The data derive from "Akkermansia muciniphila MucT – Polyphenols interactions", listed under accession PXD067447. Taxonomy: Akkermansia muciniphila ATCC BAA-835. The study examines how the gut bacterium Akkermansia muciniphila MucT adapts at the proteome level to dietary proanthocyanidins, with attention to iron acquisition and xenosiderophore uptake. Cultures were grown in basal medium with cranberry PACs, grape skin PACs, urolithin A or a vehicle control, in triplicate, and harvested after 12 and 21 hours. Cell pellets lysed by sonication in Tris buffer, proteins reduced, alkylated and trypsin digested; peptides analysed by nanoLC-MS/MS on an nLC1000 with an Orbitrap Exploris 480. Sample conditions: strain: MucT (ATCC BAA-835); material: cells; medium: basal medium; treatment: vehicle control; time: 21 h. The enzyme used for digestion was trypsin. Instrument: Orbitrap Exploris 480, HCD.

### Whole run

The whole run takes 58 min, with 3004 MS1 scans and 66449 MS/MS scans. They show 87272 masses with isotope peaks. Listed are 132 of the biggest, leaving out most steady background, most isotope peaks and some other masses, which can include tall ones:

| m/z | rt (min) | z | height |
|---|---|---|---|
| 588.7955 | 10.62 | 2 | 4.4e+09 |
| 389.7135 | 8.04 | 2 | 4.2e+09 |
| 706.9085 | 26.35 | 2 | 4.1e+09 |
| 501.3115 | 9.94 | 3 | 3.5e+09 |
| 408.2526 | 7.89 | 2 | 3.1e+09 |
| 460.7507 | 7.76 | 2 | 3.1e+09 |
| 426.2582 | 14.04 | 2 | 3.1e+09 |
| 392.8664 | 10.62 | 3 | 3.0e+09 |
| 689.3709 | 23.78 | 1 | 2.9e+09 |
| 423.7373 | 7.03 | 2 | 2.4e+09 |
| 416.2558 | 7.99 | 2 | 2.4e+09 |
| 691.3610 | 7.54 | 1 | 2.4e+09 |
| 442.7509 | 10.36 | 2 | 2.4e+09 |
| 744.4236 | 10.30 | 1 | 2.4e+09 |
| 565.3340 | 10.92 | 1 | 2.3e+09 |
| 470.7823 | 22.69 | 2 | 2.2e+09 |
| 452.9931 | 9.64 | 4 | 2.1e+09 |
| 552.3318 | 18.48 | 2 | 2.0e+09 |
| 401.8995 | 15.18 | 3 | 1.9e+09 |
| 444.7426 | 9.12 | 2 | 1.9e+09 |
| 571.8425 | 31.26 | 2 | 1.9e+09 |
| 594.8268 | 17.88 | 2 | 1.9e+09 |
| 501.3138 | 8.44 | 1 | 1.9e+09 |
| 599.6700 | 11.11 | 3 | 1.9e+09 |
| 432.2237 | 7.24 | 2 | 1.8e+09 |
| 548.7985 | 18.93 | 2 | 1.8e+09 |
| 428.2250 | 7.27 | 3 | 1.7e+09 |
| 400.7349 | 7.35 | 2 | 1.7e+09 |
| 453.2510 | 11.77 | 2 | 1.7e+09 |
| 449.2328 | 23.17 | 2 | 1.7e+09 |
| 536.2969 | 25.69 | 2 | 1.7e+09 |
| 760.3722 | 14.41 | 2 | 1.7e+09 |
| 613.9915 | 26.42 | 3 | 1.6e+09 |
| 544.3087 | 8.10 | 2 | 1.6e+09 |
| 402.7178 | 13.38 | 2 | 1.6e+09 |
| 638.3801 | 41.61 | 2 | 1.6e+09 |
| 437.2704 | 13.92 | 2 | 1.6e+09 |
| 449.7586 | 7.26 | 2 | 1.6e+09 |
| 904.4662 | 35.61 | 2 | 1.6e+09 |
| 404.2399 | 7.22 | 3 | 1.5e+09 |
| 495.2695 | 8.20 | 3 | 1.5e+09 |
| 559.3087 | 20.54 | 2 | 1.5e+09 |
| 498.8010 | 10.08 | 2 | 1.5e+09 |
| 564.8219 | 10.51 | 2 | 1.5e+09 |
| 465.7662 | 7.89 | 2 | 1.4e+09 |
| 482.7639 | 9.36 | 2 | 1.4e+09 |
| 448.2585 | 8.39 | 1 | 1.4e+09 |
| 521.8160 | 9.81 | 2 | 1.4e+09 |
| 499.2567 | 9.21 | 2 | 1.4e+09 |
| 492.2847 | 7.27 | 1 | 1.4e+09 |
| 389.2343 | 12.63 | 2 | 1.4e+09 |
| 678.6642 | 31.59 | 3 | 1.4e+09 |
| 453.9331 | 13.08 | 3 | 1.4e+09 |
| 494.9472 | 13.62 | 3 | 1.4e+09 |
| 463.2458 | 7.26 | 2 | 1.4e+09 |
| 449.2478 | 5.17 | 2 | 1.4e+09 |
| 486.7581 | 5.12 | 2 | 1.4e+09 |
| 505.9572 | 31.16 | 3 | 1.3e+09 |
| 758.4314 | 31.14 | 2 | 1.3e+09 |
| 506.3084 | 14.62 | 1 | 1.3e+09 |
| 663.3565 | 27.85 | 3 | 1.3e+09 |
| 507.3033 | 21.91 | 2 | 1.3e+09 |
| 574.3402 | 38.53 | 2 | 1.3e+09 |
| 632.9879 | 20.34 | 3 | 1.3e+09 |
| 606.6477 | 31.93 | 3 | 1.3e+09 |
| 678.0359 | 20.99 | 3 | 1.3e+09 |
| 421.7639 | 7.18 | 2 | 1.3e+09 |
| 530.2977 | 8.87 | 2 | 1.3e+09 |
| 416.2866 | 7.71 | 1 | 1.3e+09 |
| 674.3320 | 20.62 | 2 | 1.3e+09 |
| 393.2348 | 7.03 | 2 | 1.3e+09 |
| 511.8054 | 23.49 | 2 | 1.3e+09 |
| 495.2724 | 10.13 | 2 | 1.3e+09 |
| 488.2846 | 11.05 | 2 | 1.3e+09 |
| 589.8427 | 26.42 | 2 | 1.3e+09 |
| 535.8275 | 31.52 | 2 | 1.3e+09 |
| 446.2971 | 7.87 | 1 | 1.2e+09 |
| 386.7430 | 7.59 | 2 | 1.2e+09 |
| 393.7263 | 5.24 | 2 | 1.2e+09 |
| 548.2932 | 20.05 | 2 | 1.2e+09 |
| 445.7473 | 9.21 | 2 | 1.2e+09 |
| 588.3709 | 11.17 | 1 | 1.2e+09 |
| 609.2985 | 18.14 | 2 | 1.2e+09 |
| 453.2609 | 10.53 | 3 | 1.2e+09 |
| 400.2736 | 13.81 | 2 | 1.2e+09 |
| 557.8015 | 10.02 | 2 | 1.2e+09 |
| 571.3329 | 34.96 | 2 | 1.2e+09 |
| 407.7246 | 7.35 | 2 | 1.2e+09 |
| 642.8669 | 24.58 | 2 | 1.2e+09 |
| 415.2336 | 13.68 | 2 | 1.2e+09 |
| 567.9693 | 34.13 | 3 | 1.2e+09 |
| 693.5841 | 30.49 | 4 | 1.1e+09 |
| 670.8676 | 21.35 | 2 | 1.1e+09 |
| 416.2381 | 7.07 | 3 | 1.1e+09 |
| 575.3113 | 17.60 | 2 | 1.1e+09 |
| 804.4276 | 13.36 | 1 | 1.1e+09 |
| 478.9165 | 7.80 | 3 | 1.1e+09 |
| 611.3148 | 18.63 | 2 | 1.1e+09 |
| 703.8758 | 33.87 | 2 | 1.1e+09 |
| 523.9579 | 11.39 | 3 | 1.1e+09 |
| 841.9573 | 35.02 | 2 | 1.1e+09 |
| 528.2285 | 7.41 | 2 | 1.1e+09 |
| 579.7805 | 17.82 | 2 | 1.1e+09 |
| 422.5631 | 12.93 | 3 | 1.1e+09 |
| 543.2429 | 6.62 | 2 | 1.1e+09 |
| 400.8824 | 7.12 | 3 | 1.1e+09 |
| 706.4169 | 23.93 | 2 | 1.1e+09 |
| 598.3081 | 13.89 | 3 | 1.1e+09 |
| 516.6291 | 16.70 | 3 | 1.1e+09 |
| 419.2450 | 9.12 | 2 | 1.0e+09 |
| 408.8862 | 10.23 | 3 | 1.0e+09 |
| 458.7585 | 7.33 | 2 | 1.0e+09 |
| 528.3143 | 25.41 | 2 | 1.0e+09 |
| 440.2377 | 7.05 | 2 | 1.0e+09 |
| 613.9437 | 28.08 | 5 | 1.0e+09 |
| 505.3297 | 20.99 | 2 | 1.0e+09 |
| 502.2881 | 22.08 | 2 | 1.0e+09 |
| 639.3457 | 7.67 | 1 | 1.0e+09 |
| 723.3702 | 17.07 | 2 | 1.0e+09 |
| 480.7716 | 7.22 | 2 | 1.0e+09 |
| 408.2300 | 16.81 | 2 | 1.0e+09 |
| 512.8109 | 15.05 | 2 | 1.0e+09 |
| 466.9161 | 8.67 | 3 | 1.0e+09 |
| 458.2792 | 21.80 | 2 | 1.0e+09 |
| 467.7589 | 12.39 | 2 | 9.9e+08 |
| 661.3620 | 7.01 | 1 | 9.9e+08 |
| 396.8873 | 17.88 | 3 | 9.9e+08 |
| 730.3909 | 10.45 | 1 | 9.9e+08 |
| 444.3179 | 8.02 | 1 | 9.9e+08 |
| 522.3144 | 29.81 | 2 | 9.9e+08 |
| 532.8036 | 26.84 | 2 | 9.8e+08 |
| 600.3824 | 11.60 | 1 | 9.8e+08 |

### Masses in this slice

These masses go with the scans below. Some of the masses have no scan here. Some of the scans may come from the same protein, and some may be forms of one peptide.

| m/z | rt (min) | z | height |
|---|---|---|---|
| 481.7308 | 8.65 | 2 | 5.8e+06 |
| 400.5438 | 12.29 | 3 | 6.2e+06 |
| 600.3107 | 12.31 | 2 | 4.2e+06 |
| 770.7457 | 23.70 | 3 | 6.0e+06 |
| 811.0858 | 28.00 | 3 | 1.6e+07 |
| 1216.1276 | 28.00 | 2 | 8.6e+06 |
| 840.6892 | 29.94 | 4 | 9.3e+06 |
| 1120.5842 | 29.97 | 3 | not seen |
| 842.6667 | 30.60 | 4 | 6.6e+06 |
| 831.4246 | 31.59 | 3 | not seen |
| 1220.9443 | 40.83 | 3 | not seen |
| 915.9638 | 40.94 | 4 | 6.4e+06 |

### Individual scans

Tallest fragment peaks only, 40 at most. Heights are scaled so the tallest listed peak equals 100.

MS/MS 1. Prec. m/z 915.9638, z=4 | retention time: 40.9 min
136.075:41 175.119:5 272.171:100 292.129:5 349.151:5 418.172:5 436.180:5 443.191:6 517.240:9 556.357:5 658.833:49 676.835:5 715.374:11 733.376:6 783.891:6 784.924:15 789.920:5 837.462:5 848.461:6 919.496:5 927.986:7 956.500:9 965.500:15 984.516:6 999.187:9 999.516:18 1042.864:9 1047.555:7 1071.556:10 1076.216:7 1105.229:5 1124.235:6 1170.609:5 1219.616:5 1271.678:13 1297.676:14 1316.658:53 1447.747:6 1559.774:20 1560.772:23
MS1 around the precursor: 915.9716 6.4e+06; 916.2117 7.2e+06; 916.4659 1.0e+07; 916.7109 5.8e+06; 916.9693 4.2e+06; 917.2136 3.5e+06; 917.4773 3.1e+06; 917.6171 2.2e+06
Explained peaks: Y immonium (136.075); b3 (292.129); b4 (349.151); b5-H2O (418.172); b5 (436.180); b6-H2O (517.240); y5 (556.357); y12++ (658.833); y13++ (715.374); y7 (848.461); y8 (919.496); y18++ (927.986); y19++ (956.500); y27+++ (965.500); y28+++ (999.187); y28+++ 13C (999.516); y29+++ (1042.864); y9 (1047.555); y11 (1219.616); y12 (1316.658); y27++ (1447.747)
What it could be:
* GAYGSVMTPEQVMRELGPGTGLLPGDQAYEGRPVK, probability 90%
Likely co-fragmented peptide: FDPTVTVSFHLTVDPR/2 at m/z 915.97, with y1 (175.119); y2 (272.171); y7 (837.462); y9 (1071.556); y11 (1271.678); b14 (1559.774)

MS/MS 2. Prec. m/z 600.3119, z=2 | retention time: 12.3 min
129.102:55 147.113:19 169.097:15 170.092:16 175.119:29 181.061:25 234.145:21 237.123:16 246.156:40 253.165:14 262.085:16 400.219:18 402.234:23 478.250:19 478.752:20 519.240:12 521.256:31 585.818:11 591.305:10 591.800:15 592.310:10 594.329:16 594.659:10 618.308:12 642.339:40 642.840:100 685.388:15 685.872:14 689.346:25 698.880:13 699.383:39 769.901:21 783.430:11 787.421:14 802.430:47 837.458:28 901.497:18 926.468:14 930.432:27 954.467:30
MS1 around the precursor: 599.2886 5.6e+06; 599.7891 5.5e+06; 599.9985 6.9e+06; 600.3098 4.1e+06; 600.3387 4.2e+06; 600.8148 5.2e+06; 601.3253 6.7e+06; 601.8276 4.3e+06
Explained peaks: y1 (175.119); y2 (246.156); b2-NH3 (253.165); precursor-H2O++ (591.305); precursor-NH3++ (591.800); a7 (926.468); y7 (930.432); b7 (954.467)
What it could be:
* LRTYYQEAR, probability 90%

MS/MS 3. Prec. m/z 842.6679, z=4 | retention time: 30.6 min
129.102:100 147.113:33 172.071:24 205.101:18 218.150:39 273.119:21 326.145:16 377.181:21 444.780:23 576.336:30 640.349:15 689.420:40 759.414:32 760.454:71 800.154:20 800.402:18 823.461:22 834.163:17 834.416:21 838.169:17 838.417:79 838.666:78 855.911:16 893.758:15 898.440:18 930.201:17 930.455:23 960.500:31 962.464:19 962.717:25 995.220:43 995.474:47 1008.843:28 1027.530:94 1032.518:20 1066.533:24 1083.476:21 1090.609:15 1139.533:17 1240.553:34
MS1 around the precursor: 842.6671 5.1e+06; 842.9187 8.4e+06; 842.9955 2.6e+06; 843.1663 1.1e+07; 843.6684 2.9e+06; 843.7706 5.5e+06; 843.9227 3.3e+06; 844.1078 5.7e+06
Explained peaks: y1-H2O (129.102); y1 (147.113); b2 (172.071); y2 (218.150); b3 (273.119); b4-H2O (326.145); y9++ (444.780); y6 (576.336); y20+++ (640.349); y7 (689.420); y16++ (759.414); y8 (760.454); y17++ (823.461); precursor-H2O++++ (838.169); precursor-NH3++++ (838.417); precursor-NH3++++ 13C (838.666); b26+++ (893.758); y29+++ (1008.843); y30+++ (1032.518); y11 (1090.609); b22++ (1139.533); b24++ (1240.553)
What it could be:
* GNTAFDNRDLSEECGLKGGEALSDKALSSAIAK, probability 90%

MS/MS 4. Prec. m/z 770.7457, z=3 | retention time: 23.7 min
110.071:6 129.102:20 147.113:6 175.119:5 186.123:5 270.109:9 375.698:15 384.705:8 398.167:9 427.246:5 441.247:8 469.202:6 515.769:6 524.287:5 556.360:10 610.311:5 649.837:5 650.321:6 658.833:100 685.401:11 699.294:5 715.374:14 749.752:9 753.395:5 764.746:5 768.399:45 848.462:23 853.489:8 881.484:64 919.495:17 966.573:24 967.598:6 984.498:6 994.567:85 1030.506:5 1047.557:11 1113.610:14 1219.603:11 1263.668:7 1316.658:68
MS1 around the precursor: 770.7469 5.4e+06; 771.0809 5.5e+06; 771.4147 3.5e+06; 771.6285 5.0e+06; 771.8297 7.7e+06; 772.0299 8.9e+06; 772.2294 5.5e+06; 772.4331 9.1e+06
Relative to scan 1, the neutral mass is about 1350.61 Da lighter. Recurring here: that scan's y5, y7, y8, y9, y11, y12, y12++ and y13++.
Explained peaks: y1-H2O (129.102); y1 (147.113); int(PGD) (270.109); b8-H2O++ (375.698); b8++ (384.705); int(PGDQ) (398.167); b9++ (441.247); int(PGDQA) (469.202); y9-NH3++ (515.769); y9++ (524.287); y5 (556.360); y11++ (610.311); y12-NH3++ (650.321); y12++ (658.833); y6 (685.401); y13++ (715.374); precursor-H2O+++ (764.746); b8 (768.399); y7 (848.462); a9 (853.489); b9 (881.484); y8 (919.495); a10 (966.573); b19++ (984.498); b10 (994.567); y9 (1047.557); y11 (1219.603); b13 (1263.668); y12 (1316.658)
What it could be:
* RELGPGTGLLPGDQAYEGRPVK, probability 99%

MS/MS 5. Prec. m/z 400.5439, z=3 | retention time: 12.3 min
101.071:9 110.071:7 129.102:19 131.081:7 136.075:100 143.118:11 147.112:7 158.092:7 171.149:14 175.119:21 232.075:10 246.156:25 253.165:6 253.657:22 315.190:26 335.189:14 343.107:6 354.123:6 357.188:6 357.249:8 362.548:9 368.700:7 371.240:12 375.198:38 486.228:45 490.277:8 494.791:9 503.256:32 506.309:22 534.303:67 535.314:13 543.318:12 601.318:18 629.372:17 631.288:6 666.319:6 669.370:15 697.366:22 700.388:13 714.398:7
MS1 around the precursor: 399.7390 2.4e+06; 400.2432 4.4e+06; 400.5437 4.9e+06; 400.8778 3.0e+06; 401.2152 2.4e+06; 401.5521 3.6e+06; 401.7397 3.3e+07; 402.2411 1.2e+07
Explained peaks: Q immonium (101.071); Y immonium (136.075); y1-NH3 (158.092); y1 (175.119); y2 (246.156); b2-NH3 (253.165); y3-H2O (357.188); b3 (371.240); y3 (375.198); y4-NH3 (486.228); y4 (503.256); a4 (506.309); b4 (534.303); y5 (666.319); a5 (669.370); b5 (697.366)
What it could be:
* LRTYYQEAR, probability 99%

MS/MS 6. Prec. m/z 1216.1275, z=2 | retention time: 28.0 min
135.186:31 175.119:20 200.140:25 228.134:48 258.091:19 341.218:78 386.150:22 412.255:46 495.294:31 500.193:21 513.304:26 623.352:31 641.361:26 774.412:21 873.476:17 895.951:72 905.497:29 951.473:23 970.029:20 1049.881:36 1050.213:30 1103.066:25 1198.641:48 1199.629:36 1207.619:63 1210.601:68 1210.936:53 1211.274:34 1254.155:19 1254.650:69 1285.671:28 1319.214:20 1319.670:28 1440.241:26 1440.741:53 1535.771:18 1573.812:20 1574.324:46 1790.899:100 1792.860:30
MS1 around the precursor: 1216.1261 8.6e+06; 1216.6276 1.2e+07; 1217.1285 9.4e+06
Explained peaks: y1 (175.119); a2 (200.140); b2 (228.134); b3 (341.218); b4 (412.255); b5-H2O (495.294); b5 (513.304); b6-H2O (623.352); b6 (641.361); y6 (774.412); y7 (873.476); y16++ (895.951); y17-NH3++ (951.473); y10 (1198.641); precursor-NH3++ (1207.619); y11 (1285.671); y13 (1535.771); y16 (1790.899)
What it could be:
* NLLATQPGTSYSPEVVNKDLER, probability 99%

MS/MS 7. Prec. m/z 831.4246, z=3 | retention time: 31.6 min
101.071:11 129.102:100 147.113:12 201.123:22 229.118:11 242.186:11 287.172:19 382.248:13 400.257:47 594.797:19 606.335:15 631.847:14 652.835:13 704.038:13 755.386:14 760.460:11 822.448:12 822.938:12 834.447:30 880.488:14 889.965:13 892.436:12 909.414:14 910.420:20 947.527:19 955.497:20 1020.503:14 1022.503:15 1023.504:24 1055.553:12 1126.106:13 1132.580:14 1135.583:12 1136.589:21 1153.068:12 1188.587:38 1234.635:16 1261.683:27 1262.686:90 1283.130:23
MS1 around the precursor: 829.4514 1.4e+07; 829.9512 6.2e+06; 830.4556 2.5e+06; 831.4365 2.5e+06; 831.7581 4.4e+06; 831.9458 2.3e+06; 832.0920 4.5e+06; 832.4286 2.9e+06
Explained peaks: y1-H2O (129.102); y1 (147.113); a2 (201.123); b2 (229.118); y23+++ (755.386); y8 (760.460); y23++ (1132.580)
What it could be:
* DLSEECGLKGGEALSDKALSSAIAK, probability 60%

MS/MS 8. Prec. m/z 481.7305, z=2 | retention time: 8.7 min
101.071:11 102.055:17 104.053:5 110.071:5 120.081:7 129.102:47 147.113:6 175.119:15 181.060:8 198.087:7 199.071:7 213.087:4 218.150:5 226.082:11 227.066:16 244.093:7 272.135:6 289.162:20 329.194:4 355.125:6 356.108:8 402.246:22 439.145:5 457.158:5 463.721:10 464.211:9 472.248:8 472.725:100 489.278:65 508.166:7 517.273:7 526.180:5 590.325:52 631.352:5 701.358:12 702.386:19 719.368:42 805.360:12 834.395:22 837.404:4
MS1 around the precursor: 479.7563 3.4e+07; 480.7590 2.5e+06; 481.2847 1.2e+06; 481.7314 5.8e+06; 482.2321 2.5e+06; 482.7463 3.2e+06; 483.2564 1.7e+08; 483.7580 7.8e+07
Explained peaks: a1 (101.071); E immonium (102.055); y1 (175.119); b2-H2O (226.082); b2-NH3 (227.066); b2 (244.093); y2-NH3 (272.135); y2 (289.162); b3-H2O (355.125); b3-NH3 (356.108); y3 (402.246); b4-NH3 (457.158); y4-NH3 (472.248); precursor-H2O++ (472.725); y4 (489.278); y5 (590.325); y6-H2O (701.358); y6 (719.368); y7 (834.395)
What it could be:
* QDETSLNR, probability 99%

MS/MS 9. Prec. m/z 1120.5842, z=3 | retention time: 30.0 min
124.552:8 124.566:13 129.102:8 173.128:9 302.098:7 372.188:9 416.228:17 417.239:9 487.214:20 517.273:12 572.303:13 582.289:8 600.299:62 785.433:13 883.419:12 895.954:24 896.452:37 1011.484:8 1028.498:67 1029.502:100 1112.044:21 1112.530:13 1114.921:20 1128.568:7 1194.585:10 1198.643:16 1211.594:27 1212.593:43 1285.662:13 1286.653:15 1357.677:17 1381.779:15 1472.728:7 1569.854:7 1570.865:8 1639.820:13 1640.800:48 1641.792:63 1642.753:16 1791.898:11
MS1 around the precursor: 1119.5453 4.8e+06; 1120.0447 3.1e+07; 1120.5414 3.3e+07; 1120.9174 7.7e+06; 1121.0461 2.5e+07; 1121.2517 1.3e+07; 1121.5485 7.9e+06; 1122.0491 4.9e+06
Against scan 6, the neutral mass is about 928.49 Da heavier. Shared peaks include scan 6's y10, y11 and y16++. Shifted by that mass: scan 6's b6 to 1569.854 (b14 here).
Explained peaks: a2 (173.128); y3 (417.239); b14++ (785.433); y16++ (895.954); y16++ 13C (896.452); precursor-NH3+++ (1114.921); b22++ (1194.585); y10 (1198.643); y11 (1285.662); b14 (1569.854); b14 13C (1570.865)
What it could be:
* TVSEDRLKNLLATQPGTSYSPEVVNKDLER, probability 60%
Likely co-fragmented peptide: GKGEDIPADAGTVPPWMTPSGR/2 at m/z 1120.04, with b4 (372.188); b5 (487.214); y5 (517.273); b6 (600.299); b9 (883.419); y9 (1028.498); b13 (1211.594)

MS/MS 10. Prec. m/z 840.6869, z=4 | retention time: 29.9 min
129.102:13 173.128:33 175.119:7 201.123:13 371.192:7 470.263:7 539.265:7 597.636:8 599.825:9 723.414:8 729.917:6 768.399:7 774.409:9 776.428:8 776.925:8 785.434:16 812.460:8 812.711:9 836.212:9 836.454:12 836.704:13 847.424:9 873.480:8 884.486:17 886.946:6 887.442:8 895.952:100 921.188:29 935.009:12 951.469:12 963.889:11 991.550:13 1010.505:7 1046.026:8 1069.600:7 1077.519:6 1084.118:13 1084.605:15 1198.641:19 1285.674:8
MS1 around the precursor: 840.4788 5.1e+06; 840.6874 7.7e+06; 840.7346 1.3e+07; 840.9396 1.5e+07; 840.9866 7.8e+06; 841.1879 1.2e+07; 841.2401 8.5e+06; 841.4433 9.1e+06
Against scan 6, the neutral mass is about 928.48 Da heavier. Recurring here: scan 6's y1, y6, y7, y10, y11 and y16++.
Explained peaks: a2 (173.128); y1 (175.119); b2 (201.123); y16+++ (597.636); y10++ (599.825); y6 (774.409); b14-H2O++ (776.428); b14-NH3++ (776.925); b14++ (785.434); y15++ (847.424); y7 (873.480); y16-H2O++ (886.946); y16-NH3++ (887.442); y16++ (895.952); y17-NH3++ (951.469); y18++ (1010.505); y19++ (1046.026); y10 (1198.641); y11 (1285.674)
What it could be:
* TVSEDRLKNLLATQPGTSYSPEVVNKDLER, probability 90%

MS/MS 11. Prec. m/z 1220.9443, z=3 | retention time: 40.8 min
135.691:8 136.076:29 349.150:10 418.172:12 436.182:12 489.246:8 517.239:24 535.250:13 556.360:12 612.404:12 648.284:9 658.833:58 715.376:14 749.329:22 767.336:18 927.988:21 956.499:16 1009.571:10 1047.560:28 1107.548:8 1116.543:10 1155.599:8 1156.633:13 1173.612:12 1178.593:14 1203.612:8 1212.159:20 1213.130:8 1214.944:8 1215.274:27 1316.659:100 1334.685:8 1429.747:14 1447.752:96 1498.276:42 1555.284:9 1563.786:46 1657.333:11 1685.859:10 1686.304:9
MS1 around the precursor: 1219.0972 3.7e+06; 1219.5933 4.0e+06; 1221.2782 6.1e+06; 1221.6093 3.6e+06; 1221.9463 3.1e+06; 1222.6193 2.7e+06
The same neutral mass as scan 1, in a different charge state and at about the same time. Shared peaks include scan 1's y5, y9, y12, y12++, y13++, y18++, y19++ and y27++.
Explained peaks: Y immonium (136.076); b4 (349.150); b5-H2O (418.172); b5 (436.182); b6-H2O (517.239); b6 (535.250); y5 (556.360); b7-H2O (648.284); y12++ (658.833); y13++ (715.376); b8-H2O (749.329); b8 (767.336); y18++ (927.988); y19++ (956.499); y9 (1047.560); b22-H2O++ (1107.548); b22++ (1116.543); y22++ (1155.599); precursor-H2O+++ (1214.944); precursor-NH3+++ (1215.274); y12 (1316.659); y25++ (1334.685); y13 (1429.747); y27++ (1447.752); y28++ (1498.276); y29-NH3++ (1555.284); y29++ (1563.786)
What it could be:
* GAYGSVMTPEQVMRELGPGTGLLPGDQAYEGRPVK, probability 90%

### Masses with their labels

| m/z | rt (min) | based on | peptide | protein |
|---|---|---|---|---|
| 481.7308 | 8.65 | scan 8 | QDETSLNR | Outer membrane protein assembly factor BamA (B2UQZ4) |
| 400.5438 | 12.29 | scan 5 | LRTYYQEAR | Outer membrane protein assembly factor BamA (B2UQZ4) |
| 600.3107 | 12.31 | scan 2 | LRTYYQEAR | Outer membrane protein assembly factor BamA (B2UQZ4) |
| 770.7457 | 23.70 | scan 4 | RELGPGTGLLPGDQAYEGRPVK | Outer membrane protein assembly factor BamA (B2UQZ4) |
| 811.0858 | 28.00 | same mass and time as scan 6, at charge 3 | NLLATQPGTSYSPEVVNKDLER | Outer membrane protein assembly factor BamA (B2UQZ4) |
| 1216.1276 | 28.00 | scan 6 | NLLATQPGTSYSPEVVNKDLER | Outer membrane protein assembly factor BamA (B2UQZ4) |
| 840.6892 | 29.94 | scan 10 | TVSEDRLKNLLATQPGTSYSPEVVNKDLER | Outer membrane protein assembly factor BamA (B2UQZ4) |
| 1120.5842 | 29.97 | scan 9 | TVSEDRLKNLLATQPGTSYSPEVVNKDLER (uncertain) | Outer membrane protein assembly factor BamA (B2UQZ4), if the peptide is right |
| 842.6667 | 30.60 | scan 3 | GNTAFDNRDLSEECGLKGGEALSDKALSSAIAK | Outer membrane protein assembly factor BamA (B2UQZ4) |
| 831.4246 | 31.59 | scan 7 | DLSEECGLKGGEALSDKALSSAIAK (uncertain) | Outer membrane protein assembly factor BamA (B2UQZ4), if the peptide is right |
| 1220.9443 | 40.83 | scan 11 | GAYGSVMTPEQVMRELGPGTGLLPGDQAYEGRPVK | Outer membrane protein assembly factor BamA (B2UQZ4) |
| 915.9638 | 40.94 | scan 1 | GAYGSVMTPEQVMRELGPGTGLLPGDQAYEGRPVK | Outer membrane protein assembly factor BamA (B2UQZ4) |

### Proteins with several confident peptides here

- Scans 1, 2, 3, 4, 5, 6, 8, 10 and 11: 7 peptides of Outer membrane protein assembly factor BamA (Amuc_1053, B2UQZ4). These scans cover residues 22-64, 76-105 and 146-187 of its 807 residues. Scans 7 and 9 may belong here too.